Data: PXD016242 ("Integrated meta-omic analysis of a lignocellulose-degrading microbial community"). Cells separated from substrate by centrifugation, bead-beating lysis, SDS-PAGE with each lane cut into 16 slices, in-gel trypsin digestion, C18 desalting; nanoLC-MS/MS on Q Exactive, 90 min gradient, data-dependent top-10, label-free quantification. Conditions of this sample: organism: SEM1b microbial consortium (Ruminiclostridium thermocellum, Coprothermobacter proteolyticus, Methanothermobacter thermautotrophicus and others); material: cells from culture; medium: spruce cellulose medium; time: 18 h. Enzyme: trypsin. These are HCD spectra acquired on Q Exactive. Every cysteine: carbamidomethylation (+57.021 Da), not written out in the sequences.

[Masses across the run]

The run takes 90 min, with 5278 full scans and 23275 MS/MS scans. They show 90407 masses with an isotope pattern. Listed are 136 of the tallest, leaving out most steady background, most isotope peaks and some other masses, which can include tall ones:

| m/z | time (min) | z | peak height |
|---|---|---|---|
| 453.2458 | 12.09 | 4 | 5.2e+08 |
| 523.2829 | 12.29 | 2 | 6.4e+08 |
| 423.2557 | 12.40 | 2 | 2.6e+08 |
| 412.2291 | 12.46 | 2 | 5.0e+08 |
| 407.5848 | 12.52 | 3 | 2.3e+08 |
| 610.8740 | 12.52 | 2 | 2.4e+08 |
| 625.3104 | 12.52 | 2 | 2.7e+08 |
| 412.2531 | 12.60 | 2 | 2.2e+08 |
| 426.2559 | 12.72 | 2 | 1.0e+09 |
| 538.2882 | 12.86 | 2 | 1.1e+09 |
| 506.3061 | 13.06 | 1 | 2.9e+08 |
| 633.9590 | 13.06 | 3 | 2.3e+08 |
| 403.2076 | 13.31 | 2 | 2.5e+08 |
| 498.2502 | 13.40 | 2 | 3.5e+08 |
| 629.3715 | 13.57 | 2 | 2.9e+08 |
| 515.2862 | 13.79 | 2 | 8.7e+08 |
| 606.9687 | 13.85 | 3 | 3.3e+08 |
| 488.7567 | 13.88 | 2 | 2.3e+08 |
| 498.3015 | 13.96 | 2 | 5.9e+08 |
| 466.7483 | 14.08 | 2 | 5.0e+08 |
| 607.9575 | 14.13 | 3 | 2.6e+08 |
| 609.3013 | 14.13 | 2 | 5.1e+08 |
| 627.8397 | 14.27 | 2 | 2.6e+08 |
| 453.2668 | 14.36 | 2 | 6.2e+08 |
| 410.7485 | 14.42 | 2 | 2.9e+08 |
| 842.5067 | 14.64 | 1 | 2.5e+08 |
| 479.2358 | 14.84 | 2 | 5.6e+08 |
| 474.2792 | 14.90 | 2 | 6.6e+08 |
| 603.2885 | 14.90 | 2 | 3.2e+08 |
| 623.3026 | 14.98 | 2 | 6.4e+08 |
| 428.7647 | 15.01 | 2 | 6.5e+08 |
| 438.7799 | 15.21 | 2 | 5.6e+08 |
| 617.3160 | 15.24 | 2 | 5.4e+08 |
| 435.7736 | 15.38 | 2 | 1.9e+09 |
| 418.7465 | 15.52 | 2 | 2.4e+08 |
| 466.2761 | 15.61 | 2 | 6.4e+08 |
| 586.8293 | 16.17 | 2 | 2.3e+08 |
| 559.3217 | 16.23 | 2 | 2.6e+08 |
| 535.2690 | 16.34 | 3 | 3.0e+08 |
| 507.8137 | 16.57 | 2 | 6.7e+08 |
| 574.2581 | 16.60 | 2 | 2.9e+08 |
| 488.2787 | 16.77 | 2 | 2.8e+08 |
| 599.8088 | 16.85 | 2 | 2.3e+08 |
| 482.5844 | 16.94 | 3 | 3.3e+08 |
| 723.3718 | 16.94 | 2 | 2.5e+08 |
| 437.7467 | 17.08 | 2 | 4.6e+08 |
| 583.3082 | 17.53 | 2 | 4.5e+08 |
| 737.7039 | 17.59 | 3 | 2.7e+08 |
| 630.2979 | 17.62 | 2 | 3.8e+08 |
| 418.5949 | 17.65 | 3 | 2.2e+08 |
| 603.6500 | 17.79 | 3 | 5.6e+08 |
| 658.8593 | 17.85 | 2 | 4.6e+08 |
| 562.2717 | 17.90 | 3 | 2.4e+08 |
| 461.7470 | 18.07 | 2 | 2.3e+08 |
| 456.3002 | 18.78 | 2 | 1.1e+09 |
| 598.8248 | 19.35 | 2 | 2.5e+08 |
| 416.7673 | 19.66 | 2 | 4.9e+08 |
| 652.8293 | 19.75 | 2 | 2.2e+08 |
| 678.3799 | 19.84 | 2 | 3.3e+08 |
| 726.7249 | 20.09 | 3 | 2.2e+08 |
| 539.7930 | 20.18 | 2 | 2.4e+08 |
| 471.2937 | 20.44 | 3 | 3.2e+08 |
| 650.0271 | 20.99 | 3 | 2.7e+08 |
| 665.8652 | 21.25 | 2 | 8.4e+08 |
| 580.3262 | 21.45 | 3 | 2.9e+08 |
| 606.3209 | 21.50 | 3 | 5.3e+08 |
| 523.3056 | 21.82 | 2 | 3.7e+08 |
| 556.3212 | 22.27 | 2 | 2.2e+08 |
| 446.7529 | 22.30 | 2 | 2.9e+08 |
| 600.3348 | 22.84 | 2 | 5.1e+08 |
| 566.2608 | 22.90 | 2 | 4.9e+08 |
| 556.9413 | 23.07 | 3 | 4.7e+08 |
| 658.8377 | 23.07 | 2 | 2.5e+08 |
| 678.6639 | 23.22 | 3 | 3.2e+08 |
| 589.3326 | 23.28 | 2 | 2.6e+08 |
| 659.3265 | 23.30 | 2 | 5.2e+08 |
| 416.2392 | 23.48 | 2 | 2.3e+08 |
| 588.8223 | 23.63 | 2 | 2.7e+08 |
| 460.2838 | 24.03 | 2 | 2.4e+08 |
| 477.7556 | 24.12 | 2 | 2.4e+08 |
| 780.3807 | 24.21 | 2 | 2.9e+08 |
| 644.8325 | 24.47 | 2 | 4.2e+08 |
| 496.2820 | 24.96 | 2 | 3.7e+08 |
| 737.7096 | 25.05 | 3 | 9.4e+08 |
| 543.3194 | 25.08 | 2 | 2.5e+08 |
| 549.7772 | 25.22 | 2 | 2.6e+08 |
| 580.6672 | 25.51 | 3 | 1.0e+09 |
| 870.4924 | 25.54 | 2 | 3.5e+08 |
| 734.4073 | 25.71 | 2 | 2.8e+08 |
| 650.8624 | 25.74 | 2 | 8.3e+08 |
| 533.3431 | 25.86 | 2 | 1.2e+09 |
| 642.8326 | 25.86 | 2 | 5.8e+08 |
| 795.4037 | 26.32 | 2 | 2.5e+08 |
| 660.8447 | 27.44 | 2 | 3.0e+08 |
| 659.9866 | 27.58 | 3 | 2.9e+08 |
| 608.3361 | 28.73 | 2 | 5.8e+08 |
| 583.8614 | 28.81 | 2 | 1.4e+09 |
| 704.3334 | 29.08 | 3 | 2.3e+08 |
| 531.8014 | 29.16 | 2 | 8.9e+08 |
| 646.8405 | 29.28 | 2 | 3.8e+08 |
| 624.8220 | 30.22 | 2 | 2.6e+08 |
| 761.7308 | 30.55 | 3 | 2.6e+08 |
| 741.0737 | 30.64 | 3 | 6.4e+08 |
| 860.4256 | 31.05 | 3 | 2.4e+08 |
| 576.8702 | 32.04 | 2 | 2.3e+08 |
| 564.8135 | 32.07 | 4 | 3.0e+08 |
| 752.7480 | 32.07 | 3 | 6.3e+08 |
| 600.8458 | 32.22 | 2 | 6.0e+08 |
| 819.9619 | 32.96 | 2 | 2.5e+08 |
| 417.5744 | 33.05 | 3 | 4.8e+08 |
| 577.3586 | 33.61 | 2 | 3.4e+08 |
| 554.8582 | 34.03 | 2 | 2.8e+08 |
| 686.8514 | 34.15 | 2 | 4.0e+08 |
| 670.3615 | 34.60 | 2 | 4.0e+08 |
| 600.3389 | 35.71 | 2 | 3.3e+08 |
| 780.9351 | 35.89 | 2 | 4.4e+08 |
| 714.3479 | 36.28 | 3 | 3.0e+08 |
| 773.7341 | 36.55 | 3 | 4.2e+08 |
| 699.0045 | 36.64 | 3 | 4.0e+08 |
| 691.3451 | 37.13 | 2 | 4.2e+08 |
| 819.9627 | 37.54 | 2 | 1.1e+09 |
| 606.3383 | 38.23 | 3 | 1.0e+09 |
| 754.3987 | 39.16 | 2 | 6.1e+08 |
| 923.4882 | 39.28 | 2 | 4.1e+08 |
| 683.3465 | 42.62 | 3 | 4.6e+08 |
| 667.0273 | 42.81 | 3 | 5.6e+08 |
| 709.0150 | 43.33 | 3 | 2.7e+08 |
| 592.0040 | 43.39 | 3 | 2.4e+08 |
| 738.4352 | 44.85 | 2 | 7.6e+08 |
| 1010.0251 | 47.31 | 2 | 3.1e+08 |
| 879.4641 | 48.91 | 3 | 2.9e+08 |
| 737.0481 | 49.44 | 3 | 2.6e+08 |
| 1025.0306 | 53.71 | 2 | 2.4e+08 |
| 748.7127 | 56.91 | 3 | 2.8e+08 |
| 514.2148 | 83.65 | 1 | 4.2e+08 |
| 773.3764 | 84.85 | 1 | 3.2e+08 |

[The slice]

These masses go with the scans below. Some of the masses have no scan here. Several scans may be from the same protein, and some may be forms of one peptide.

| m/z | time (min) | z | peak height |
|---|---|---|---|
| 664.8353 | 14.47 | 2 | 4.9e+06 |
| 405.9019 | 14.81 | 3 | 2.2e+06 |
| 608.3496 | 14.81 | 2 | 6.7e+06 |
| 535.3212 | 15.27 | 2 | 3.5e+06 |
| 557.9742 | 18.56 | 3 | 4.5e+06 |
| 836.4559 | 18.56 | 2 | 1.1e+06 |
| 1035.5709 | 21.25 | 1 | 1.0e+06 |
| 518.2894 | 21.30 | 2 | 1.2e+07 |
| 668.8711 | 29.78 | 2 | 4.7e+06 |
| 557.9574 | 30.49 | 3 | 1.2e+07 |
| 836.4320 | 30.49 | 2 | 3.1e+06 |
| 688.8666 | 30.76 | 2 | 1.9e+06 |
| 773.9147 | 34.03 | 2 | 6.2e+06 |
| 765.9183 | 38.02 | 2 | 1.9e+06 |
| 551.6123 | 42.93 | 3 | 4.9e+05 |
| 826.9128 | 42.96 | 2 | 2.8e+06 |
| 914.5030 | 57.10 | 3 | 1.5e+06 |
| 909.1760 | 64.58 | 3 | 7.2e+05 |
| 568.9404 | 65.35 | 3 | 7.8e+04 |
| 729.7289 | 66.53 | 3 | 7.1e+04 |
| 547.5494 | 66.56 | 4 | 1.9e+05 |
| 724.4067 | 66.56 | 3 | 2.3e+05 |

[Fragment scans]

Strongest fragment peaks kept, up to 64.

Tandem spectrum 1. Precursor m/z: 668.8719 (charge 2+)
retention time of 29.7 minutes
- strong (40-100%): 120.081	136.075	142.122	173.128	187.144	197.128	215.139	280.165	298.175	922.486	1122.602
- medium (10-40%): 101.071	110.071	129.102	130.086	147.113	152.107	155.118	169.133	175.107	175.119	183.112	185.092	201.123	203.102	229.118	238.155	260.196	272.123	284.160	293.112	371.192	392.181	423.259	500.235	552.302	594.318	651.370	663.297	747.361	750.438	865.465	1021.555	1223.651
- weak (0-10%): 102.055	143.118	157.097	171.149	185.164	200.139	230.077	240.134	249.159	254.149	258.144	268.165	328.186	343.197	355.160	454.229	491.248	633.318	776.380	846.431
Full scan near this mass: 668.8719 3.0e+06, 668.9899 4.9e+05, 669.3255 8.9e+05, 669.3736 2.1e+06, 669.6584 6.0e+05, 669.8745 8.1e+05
Peptide call: ITTVGDVVEYIK, very high
Interpreted peaks: y1 = 147.11, y2 = 260.20, y3 = 423.26, y4 = 552.30, y5 = 651.37, y6 = 750.44, y7 = 865.47, y8 = 922.49, y9 = 1021.56, y10 = 1122.60, y11 = 1223.65, b2 = 215.14, y1-H2O = 129.10, y1-NH3 = 130.09, b2-H2O = 197.13, b3-H2O = 298.18, a2 = 187.14, int VG = 157.10, int TV-CO = 173.13, int TT-CO = 175.11, int TV-H2O = 183.11, int TT-H2O = 185.09, int TV = 201.12, int TT = 203.10, int VE = 229.12, int TVG-H2O = 240.13, int TVG = 258.14, int VGD = 272.12, int EY = 293.11, int VVE = 328.19, int VGDV = 371.19, int VEY = 392.18, int VVEY = 491.25, immonium E = 102.06, immonium Y = 136.08

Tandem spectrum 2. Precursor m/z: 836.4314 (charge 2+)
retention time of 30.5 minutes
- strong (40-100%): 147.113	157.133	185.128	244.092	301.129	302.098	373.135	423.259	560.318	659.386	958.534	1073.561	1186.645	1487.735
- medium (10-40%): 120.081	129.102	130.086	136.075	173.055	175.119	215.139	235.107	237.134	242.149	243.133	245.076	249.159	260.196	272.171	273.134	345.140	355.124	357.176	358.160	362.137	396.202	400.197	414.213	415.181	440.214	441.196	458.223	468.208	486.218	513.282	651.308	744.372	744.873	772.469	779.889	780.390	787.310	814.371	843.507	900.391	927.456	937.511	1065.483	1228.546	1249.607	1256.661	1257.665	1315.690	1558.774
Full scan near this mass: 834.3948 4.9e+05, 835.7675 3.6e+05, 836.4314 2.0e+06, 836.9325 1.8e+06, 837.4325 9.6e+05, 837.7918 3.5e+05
Peptide call: IAGDELDDAIVHYIK, very high
Interpreted peaks: y1 = 147.11, y2 = 260.20, y3 = 423.26, y4 = 560.32, y5 = 659.39, y6 = 772.47, y7 = 843.51, y8 = 958.53, y9 = 1073.56, y10 = 1186.65, y11 = 1315.69, y13 = 1487.74, y13(2+) = 744.37, y14 = 1558.77, y14(2+) = 779.89, b2 = 185.13, b3 = 242.15, b4 = 357.18, b5 = 486.22, b9 = 900.39, b12 = 1249.61, y1-H2O = 129.10, y1-NH3 = 130.09, b5-H2O = 468.21, a2 = 157.13, a5 = 458.22, int GD = 173.06, int EL-CO = 215.14, int VH = 237.13, int EL = 243.13, int AGD = 244.09, int DE = 245.08, int HY-CO = 273.13, int HY = 301.13, int GDE = 302.10, int DEL = 358.16, int AGDE = 373.14, int VHY = 400.20, int HYI = 414.21, int GDEL = 415.18, int IVHY = 513.28, immonium Y = 136.08, y13(2+) 13C = 744.87, y14(2+) 13C = 780.39

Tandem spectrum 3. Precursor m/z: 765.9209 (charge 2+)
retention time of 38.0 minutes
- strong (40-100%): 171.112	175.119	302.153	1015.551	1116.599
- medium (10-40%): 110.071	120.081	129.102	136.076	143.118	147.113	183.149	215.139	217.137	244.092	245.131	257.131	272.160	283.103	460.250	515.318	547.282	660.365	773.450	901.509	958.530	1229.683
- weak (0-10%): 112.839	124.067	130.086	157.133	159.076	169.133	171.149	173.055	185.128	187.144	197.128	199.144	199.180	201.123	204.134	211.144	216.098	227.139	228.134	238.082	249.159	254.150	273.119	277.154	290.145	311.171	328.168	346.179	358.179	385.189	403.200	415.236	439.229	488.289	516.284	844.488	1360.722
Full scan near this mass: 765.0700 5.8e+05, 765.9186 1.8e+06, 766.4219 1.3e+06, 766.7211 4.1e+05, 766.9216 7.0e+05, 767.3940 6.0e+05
Peptide call: GIMLTGGGALLSGLDR, very high
Interpreted peaks: y1 = 175.12, y2 = 290.15, y4 = 460.25, y5 = 547.28, y6 = 660.37, y7 = 773.45, y8 = 844.49, y9 = 901.51, y10 = 958.53, y11 = 1015.55, y12 = 1116.60, y13 = 1229.68, y14 = 1360.72, b2 = 171.11, b3 = 302.15, b4 = 415.24, b5 = 516.28, y2-NH3 = 273.12, a2 = 143.12, a5 = 488.29, int AL-CO = 157.13, int TG = 159.08, int AL = 185.13, int LT-CO = 187.14, int LT-H2O = 197.13, int LS = 201.12, int LT = 215.14, int TGG = 216.10, int IM-CO = 217.14, int IM = 245.13, int LTG-H2O = 254.15, int LTG = 272.16, int MLT-H2O = 328.17, int MLT = 346.18, int MLTG = 403.20

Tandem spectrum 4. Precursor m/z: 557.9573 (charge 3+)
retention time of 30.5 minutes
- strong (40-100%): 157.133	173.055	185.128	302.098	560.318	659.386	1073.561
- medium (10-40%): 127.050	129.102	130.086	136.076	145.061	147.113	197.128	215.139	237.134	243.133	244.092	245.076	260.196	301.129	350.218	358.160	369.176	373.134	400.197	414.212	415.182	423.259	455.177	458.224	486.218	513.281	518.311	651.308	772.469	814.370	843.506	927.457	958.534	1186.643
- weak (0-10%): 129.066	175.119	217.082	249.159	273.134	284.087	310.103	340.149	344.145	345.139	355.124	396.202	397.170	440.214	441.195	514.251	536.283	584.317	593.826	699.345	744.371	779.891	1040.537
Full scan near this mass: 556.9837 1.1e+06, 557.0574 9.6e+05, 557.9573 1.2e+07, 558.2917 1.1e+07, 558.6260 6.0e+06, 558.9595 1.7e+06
Same neutral mass as scan 2, in a different charge state and at about the same time. The peaks in common include that scan's y5, y6, y7, y8, y9, y10, y13(2+) and y14(2+).
Peptide call: IAGDELDDAIVHYIK, very high
Interpreted peaks: y1 = 147.11, y2 = 260.20, y3 = 423.26, y4 = 560.32, y5 = 659.39, y6 = 772.47, y7 = 843.51, y8 = 958.53, y9 = 1073.56, y10 = 1186.64, y10(2+) = 593.83, y13(2+) = 744.37, y14(2+) = 779.89, b2 = 185.13, b5 = 486.22, y1-H2O = 129.10, y1-NH3 = 130.09, a2 = 157.13, a5 = 458.22, int AG = 129.07, int GD-CO = 145.06, int GD = 173.06, int EL-CO = 215.14, int DE-CO = 217.08, int VH = 237.13, int EL = 243.13, int AGD = 244.09, int DE = 245.08, int HY-CO = 273.13, int GDE-H2O = 284.09, int HY = 301.13, int GDE = 302.10, int DEL-H2O = 340.15, int LDD = 344.15, int IVH = 350.22, int DEL = 358.16, int AGDE = 373.13, int VHY = 400.20, int HYI = 414.21, int GDEL = 415.18, int IVHY = 513.28, immonium Y = 136.08

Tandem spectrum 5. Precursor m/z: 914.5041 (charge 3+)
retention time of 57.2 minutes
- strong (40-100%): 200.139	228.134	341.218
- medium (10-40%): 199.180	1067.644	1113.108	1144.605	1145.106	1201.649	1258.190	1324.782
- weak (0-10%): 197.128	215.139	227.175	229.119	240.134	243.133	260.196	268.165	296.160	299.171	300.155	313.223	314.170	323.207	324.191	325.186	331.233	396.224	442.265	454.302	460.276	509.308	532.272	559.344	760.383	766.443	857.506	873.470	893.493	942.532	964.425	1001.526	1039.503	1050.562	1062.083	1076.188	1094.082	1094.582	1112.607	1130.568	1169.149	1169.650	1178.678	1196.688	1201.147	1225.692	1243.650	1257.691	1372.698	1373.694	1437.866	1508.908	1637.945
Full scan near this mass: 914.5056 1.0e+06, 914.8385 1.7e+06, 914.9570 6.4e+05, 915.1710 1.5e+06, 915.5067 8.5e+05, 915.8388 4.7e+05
Peptide call: NIIITSSEVM[Oxidation]EAIKEPINAIVEAIK, very high
Interpreted peaks: y2 = 260.20, y3 = 331.23, y4 = 460.28, y5 = 559.34, y8 = 857.51, y10 = 1067.64, y11 = 1196.69, y12 = 1324.78, y13 = 1437.87, y14 = 1508.91, y15 = 1637.95, y17(2+) = 942.53, y19(2+) = 1050.56, y20(2+) = 1094.08, y21(2+) = 1144.61, y22(2+) = 1201.15, y23(2+) = 1257.69, b2 = 228.13, b3 = 341.22, b4 = 454.30, y4-H2O = 442.27, y11-H2O = 1178.68, y20-CH4SO(2+) = 1062.08, y21-CH4SO(2+) = 1112.61, y22-CH4SO(2+) = 1169.15, y23-CH4SO(2+) = 1225.69, b3-H2O = 323.21, b3-NH3 = 324.19, a2 = 200.14, a3 = 313.22, int IT-H2O = 197.13, int II-CO = 199.18, int IT = 215.14, int II = 227.18, int EV = 229.12, int EAI-H2O = 296.16, int INA = 299.17, int VEA = 300.16, int EAI = 314.17, int PIN = 325.19, int PINA = 396.22, int PINAI = 509.31, y20(2+) 13C = 1094.58, y21-CH4SO(2+) 13C = 1113.11, y21(2+) 13C = 1145.11, y22-CH4SO(2+) 13C = 1169.65, y22(2+) 13C = 1201.65, y23(2+) 13C = 1258.19

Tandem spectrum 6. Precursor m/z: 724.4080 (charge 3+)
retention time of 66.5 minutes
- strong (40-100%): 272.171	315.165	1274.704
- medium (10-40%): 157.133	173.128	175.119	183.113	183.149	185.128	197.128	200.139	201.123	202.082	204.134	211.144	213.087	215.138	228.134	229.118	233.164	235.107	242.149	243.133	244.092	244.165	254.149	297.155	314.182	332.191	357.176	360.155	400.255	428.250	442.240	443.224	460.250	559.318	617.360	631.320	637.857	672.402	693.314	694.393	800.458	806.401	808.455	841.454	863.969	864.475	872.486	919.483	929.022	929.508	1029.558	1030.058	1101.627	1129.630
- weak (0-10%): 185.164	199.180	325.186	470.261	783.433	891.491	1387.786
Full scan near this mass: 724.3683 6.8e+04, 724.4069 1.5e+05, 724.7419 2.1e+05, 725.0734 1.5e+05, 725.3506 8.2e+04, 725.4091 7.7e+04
Peptide call: unassigned

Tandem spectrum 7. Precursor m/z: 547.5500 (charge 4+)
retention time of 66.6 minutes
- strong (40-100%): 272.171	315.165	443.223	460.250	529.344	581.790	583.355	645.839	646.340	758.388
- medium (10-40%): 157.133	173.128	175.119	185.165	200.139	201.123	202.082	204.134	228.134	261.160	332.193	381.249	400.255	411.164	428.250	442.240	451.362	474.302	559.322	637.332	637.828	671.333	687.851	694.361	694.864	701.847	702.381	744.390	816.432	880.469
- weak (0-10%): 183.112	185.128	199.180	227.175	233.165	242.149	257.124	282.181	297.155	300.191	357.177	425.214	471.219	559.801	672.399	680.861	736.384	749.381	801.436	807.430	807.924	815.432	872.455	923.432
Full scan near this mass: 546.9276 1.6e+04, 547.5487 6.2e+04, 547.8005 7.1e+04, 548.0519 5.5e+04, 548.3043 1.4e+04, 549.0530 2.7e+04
Peptide call: ISNIQDILPLLEQIVQQGK, carrying a potassium ion in place of a proton (+37.956 Da) at an undetermined site, high
Interpreted peaks: y2 = 204.13, y3 = 332.19, y4 = 460.25, y5 = 559.32, y6 = 672.40, y11(2+) = 645.84, y12(2+) = 702.38, y14(2+) = 816.43, y15(2+) = 880.47, b2 = 201.12, b3 = 315.17, b4 = 428.25, b6 = 671.33, y4-H2O = 442.24, y4-NH3 = 443.22, y11-NH3(2+) = 637.33, y14-H2O(2+) = 807.43, y14-NH3(2+) = 807.92, b2-H2O = 183.11, b3-H2O = 297.16, a2 = 173.13, a4 = 400.26, int IQD = 357.18, int NIQD = 471.22, y11-NH3(2+) 13C = 637.83, y11(2+) 13C = 646.34

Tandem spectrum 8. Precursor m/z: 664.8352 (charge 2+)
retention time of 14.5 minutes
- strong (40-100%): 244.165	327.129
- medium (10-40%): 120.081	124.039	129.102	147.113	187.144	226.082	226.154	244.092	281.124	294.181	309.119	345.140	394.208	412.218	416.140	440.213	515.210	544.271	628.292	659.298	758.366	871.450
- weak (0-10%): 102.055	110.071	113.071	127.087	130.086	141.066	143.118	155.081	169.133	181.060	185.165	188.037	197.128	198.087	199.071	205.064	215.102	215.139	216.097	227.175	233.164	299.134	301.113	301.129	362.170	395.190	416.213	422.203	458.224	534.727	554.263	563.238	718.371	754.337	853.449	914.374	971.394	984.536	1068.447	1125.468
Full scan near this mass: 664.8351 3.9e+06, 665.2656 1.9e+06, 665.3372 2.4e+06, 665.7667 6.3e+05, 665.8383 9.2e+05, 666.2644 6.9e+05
Peptide call: ENTIIVDGAGDPK, very high
Interpreted peaks: y1 = 147.11, y2 = 244.17, y4 = 416.21, y6 = 544.27, y7 = 659.30, y8 = 758.37, y9 = 871.45, y10 = 984.54, b2 = 244.09, b3 = 345.14, b4 = 458.22, y1-H2O = 129.10, y1-NH3 = 130.09, y2-H2O = 226.15, b2-H2O = 226.08, b3-H2O = 327.13, b4-H2O = 440.21, a1 = 102.06, a2 = 216.10, int TI-CO = 187.14, int TI-H2O = 197.13, int VD = 215.10, int TI = 215.14, int II = 227.18, int DGAG = 301.11

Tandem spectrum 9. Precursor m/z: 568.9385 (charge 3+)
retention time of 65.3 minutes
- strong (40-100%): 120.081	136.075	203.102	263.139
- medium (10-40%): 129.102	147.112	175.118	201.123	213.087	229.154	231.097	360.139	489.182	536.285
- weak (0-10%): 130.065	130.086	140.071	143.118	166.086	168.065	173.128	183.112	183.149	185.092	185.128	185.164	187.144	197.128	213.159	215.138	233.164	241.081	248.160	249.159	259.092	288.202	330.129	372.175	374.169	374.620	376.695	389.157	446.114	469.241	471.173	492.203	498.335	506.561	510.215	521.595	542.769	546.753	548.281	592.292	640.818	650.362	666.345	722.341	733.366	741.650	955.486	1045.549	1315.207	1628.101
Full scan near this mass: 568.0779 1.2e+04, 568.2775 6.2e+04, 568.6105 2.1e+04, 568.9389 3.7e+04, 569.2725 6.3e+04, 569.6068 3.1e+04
Peptide call: no reliable match

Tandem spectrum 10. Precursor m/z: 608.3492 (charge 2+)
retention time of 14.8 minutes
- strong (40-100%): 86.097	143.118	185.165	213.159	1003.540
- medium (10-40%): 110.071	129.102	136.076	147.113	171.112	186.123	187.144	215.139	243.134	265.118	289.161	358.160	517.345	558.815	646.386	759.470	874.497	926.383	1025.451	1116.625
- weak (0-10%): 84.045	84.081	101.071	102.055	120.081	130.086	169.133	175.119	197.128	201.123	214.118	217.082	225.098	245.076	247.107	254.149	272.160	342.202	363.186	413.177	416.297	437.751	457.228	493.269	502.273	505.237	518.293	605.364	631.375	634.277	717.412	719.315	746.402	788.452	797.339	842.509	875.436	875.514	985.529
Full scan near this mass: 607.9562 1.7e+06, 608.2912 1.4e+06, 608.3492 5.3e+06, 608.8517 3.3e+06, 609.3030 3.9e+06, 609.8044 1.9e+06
Peptide call: VLEDIETLRK, very high
Interpreted peaks: y1 = 147.11, y3 = 416.30, y4 = 517.35, y5 = 646.39, y6 = 759.47, y7 = 874.50, y7(2+) = 437.75, y8 = 1003.54, y8(2+) = 502.27, y9 = 1116.63, y9(2+) = 558.82, b2 = 213.16, b3 = 342.20, b4 = 457.23, y1-H2O = 129.10, y1-NH3 = 130.09, y8-H2O = 985.53, y8-H2O(2+) = 493.27, a2 = 185.17, int TL-CO = 187.14, int TL-H2O = 197.13, int TL = 215.14, int ED-CO = 217.08, int LE = 243.13, int ED = 245.08, int LED = 358.16, immonium E-H2O = 84.05, immonium K-NH3 = 84.08, immonium L/I = 86.10, immonium E = 102.06

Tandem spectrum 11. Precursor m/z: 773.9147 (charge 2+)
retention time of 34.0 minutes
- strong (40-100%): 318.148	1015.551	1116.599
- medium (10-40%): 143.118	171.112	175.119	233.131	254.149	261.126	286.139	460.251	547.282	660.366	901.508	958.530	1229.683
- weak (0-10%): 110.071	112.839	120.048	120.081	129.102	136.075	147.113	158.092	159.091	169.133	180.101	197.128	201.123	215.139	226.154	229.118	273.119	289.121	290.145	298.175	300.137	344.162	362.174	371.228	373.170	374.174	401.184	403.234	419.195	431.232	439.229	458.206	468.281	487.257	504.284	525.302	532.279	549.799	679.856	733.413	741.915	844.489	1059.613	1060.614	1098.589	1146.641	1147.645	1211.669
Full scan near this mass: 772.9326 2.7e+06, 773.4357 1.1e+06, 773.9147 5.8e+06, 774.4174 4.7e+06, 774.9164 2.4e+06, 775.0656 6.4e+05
Compared with scan 3, the neutral mass is about 15.99 Da heavier. The peaks in common include that scan's y5, y6, y8, y9, y10, y11, y12 and y13. Shifted by that mass: that scan's b3 to 318.15, b4 to 431.23, b5 to 532.28.
Peptide call: GIM[Oxidation]LTGGGALLSGLDR, very high
Interpreted peaks: y1 = 175.12, y2 = 290.15, y3 = 403.23, y4 = 460.25, y5 = 547.28, y6 = 660.37, y8 = 844.49, y9 = 901.51, y10 = 958.53, y11 = 1015.55, y12 = 1116.60, y13 = 1229.68, b2 = 171.11, b3 = 318.15, b4 = 431.23, b5 = 532.28, y1-NH3 = 158.09, y2-NH3 = 273.12, y12-H2O = 1098.59, y12-H2O(2+) = 549.80, y13-H2O = 1211.67, y14-H2O(2+) = 679.86, b3-CH4SO = 254.15, b3-H2O = 300.14, b5-CH4SO = 468.28, b6-CH4SO = 525.30, a2 = 143.12, a5 = 504.28, precursor-CH4SO(2+) = 741.92, int LT-H2O = 197.13, int LS = 201.12, int LT = 215.14, int LD = 229.12, int IM[Oxidation]-CO = 233.13, int IM[Oxidation] = 261.13, int GLD = 286.14, int M[Oxidation]LT-H2O = 344.16, int M[Oxidation]LT = 362.17, int LLSG = 371.23, int SGLD = 373.17, int M[Oxidation]LTG = 419.20

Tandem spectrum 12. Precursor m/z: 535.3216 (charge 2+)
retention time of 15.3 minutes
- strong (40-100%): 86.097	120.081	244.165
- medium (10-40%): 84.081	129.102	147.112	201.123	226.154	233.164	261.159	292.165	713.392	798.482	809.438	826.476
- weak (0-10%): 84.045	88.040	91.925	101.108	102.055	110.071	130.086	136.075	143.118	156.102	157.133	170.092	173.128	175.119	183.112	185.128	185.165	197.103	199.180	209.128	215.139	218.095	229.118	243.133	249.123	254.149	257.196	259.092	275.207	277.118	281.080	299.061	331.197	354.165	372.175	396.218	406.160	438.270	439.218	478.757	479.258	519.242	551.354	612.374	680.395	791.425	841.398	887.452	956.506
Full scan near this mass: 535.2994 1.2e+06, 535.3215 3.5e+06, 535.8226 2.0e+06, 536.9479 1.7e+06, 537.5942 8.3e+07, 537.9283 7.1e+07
Peptide call: GRDLITGLPK, moderate; else GRDLLTGLPK, very low
Interpreted peaks (first sequence): y1 = 147.11, y2 = 244.17, b7 = 713.39, b8 = 826.48, y1-H2O = 129.10, y1-NH3 = 130.09, y2-H2O = 226.15, b2-NH3 = 197.10, b8-NH3 = 809.44, a8 = 798.48, immonium K-NH3 = 84.08, immonium L/I = 86.10, immonium D = 88.04, immonium K = 101.11
Probable co-eluting peptide: LFEEIYKK, charge 2, m/z 535.30; its peaks: b2 = 261.16, y2 = 275.21, y3 = 438.27, b4 = 519.24, y4 = 551.35, y5 = 680.40, y7 = 956.51

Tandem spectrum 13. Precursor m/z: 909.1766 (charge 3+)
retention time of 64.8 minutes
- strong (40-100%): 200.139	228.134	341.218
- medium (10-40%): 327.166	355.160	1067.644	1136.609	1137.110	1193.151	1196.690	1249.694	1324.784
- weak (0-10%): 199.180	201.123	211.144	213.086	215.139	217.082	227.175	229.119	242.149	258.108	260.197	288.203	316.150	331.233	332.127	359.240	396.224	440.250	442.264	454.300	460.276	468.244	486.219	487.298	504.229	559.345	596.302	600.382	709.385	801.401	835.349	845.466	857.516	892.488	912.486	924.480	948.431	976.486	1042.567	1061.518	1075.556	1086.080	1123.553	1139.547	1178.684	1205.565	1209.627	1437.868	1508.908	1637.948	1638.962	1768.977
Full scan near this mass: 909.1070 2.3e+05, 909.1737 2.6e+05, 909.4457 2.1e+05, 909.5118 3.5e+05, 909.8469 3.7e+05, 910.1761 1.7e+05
Compared with scan 5, the neutral mass is about 15.98 Da lighter. The peaks in common include that scan's y5, y8, y10, y11, y12, y13, y14 and y15. Shifted by that mass, divided by the ion's charge: that scan's y19(2+) to 1042.57, y20(2+) to 1086.08, y21(2+) to 1136.61, y22(2+) to 1193.15, y23(2+) to 1249.69.
Peptide call: NIIITSSEVMEAIKEPINAIVEAIK, very high
Interpreted peaks: y2 = 260.20, y3 = 331.23, y4 = 460.28, y5 = 559.35, y8 = 857.52, y10 = 1067.64, y11 = 1196.69, y12 = 1324.78, y13 = 1437.87, y14 = 1508.91, y15 = 1637.95, y16 = 1768.98, y19(2+) = 1042.57, y20(2+) = 1086.08, y21(2+) = 1136.61, y22(2+) = 1193.15, y23(2+) = 1249.69, b2 = 228.13, b3 = 341.22, b4 = 454.30, y4-H2O = 442.26, y11-H2O = 1178.68, a2 = 200.14, int II-CO = 199.18, int EV-CO = 201.12, int PI = 211.14, int IT = 215.14, int SE = 217.08, int II = 227.18, int EV = 229.12, int SEV = 316.15, int MEA = 332.13, int PINA = 396.22, y21(2+) 13C = 1137.11, y15 13C = 1638.96

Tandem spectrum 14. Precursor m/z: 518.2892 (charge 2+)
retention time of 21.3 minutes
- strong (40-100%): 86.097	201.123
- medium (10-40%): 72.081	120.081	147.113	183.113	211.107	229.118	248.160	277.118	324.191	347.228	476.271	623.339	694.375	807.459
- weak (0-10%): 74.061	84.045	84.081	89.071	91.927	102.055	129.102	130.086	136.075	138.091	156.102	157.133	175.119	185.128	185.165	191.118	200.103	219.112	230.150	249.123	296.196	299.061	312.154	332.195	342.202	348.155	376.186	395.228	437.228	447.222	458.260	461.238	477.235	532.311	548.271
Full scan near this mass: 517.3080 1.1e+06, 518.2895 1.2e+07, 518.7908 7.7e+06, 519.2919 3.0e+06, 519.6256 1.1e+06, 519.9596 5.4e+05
Peptide call: EVLAFEVTK, very high
Interpreted peaks: y1 = 147.11, y2 = 248.16, y3 = 347.23, y4 = 476.27, y5 = 623.34, y6 = 694.38, y7 = 807.46, b2 = 229.12, b3 = 342.20, y1-H2O = 129.10, y1-NH3 = 130.09, y2-H2O = 230.15, y4-H2O = 458.26, b2-H2O = 211.11, b3-H2O = 324.19, b4-H2O = 395.23, a1 = 102.06, a2 = 201.12, int LA-CO = 157.13, int LA = 185.13, int AF-CO = 191.12, int AF = 219.11, int FE-CO = 249.12, int FE = 277.12, int LAF = 332.20, int AFE = 348.16, int FEV = 376.19, int AFEV = 447.22, int LAFE = 461.24, int FEVT = 477.24, immonium V = 72.08, immonium T = 74.06, immonium E-H2O = 84.05, immonium K-NH3 = 84.08, immonium L/I = 86.10, immonium F = 120.08

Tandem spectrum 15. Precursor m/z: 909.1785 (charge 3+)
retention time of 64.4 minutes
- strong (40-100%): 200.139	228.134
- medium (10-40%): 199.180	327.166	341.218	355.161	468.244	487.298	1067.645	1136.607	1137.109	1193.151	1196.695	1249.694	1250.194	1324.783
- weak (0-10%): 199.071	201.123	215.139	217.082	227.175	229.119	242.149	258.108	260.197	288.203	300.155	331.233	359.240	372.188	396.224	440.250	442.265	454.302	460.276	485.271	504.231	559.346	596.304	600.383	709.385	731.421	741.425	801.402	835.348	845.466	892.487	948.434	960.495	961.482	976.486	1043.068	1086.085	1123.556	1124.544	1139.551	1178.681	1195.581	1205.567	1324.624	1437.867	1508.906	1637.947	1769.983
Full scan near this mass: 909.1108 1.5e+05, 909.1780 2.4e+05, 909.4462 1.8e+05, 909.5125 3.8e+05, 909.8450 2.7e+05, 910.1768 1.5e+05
The same precursor as scan 13 and at about the same time. The peaks in common include that scan's y12, y13, y14, y15, y20(2+), y21(2+), y22(2+) and y23(2+).
Peptide call: NIIITSSEVMEAIKEPINAIVEAIK, high
Interpreted peaks: y2 = 260.20, y3 = 331.23, y4 = 460.28, y5 = 559.35, y10 = 1067.65, y11 = 1196.70, y12 = 1324.78, y13 = 1437.87, y14 = 1508.91, y15 = 1637.95, y20(2+) = 1086.09, y21(2+) = 1136.61, y22(2+) = 1193.15, y23(2+) = 1249.69, b2 = 228.13, b3 = 341.22, b4 = 454.30, y4-H2O = 442.27, y11-H2O = 1178.68, a2 = 200.14, int SE-H2O = 199.07, int II-CO = 199.18, int EV-CO = 201.12, int IT = 215.14, int SE = 217.08, int II = 227.18, int EV = 229.12, int VEA = 300.16, int PINA = 396.22, y21(2+) 13C = 1137.11, y23(2+) 13C = 1250.19

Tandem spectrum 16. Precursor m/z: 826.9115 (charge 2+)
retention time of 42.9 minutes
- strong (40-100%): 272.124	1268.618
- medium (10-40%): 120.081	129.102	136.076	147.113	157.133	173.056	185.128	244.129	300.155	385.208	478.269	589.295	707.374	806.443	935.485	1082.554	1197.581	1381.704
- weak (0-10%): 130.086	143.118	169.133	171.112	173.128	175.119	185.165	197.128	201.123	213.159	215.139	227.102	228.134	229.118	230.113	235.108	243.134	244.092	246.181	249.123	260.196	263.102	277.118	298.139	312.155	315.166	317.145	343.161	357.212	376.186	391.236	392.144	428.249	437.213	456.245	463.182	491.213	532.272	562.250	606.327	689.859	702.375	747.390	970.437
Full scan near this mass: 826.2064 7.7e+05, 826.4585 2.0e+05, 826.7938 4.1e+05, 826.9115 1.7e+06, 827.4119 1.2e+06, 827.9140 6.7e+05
Peptide call: DGVIADFEVTQSMLK, very high
Interpreted peaks: y1 = 147.11, y2 = 260.20, y3 = 391.24, y4 = 478.27, y5 = 606.33, y6 = 707.37, y7 = 806.44, y8 = 935.49, y9 = 1082.55, y10 = 1197.58, y11 = 1268.62, y12 = 1381.70, b2 = 173.06, b3 = 272.12, b4 = 385.21, b5 = 456.25, y1-H2O = 129.10, y1-NH3 = 130.09, y5-NH3 = 589.30, a3 = 244.13, a4 = 357.21, a5 = 428.25, int IA-CO = 157.13, int VT-CO = 173.13, int IA = 185.13, int VI-CO = 185.17, int VT = 201.12, int VI = 213.16, int EV = 229.12, int TQ = 230.11, int DF-CO = 235.11, int FE-CO = 249.12, int DF = 263.10, int FE = 277.12, int IAD = 300.16, int TQS = 317.15, int FEV = 376.19, int DFE = 392.14, int ADFE = 463.18, int DFEV = 491.21, immonium F = 120.08

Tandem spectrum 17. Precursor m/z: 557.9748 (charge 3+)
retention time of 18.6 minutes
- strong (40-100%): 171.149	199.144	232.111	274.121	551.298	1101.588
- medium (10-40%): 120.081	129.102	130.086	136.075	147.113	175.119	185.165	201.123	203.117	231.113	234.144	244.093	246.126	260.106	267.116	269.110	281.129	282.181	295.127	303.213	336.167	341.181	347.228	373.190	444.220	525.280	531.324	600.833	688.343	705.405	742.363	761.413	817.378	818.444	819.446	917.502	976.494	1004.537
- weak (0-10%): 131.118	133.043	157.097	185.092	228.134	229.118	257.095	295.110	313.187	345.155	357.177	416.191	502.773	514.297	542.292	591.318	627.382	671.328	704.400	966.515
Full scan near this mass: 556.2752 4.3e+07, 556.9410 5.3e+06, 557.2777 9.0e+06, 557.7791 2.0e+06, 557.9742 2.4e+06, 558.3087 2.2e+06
Peptide call: VVICVPSGVTEVEKR, very high
Interpreted peaks: y1 = 175.12, y2 = 303.21, y4 = 531.32, y6 = 761.41, y8 = 917.50, y9 = 1004.54, y9(2+) = 502.77, y10 = 1101.59, y10(2+) = 551.30, y11(2+) = 600.83, b2 = 199.14, y4-NH3 = 514.30, y10-H2O(2+) = 542.29, a2 = 171.15, int VPSG = 341.18, int VIC = 373.19, immonium C(cam) = 133.04

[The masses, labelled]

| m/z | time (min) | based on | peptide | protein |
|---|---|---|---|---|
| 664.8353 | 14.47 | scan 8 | ENTIIVDGAGDPK | groEL |
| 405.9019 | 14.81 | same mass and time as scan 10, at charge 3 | VLEDIETLRK | mreB |
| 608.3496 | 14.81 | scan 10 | VLEDIETLRK | mreB |
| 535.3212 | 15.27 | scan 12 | GRDLITGLPK (I or L uncertain) | mreB |
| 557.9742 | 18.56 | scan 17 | VVICVPSGVTEVEKR | mreB |
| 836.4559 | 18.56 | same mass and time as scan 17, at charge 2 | VVICVPSGVTEVEKR | mreB |
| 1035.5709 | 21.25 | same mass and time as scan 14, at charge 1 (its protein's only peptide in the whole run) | EVLAFEVTK | tyrS (rests on one peptide) |
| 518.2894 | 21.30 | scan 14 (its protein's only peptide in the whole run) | EVLAFEVTK | tyrS (rests on one peptide) |
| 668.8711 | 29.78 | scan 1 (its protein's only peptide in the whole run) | ITTVGDVVEYIK | acpP (rests on one peptide) |
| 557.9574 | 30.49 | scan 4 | IAGDELDDAIVHYIK | mreB |
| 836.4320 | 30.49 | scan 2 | IAGDELDDAIVHYIK | mreB |
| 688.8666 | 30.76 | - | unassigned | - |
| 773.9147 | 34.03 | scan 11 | GIM[Oxidation]LTGGGALLSGLDR | mreB |
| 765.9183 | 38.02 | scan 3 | GIMLTGGGALLSGLDR | mreB |
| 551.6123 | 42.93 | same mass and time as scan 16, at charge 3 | DGVIADFEVTQSMLK | mreB |
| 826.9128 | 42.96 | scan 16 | DGVIADFEVTQSMLK | mreB |
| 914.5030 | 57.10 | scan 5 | NIIITSSEVM[Oxidation]EAIKEPINAIVEAIK | mreB |
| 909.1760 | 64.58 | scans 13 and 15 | NIIITSSEVMEAIKEPINAIVEAIK | mreB |
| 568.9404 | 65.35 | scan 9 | unassigned | - |
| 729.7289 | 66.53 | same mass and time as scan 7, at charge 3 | ISNIQDILPLLEQIVQQGK + a potassium ion in place of a proton (+37.956 Da) (site open) | groEL |
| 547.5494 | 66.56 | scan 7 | ISNIQDILPLLEQIVQQGK, carrying a potassium ion in place of a proton (+37.956 Da) at an undetermined site | groEL |
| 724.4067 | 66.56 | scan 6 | unassigned | - |

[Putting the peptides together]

- Scans 2, 3, 4, 5, 10, 11, 12, 13, 15, 16 and 17: 7 peptides of Cell shape-determining protein MreB (mreB, A3DBK0, Acetivibrio thermocellus). These scans cover residues 69-83, 100-114, 179-193, 228-262, 280-295 and 322-331 of its 340 residues.
- Scans 7 and 8: 2 peptides of Chaperonin GroEL (groEL, P48212, Acetivibrio thermocellus). These scans cover residues 225-243 and 326-338 of its 541 residues.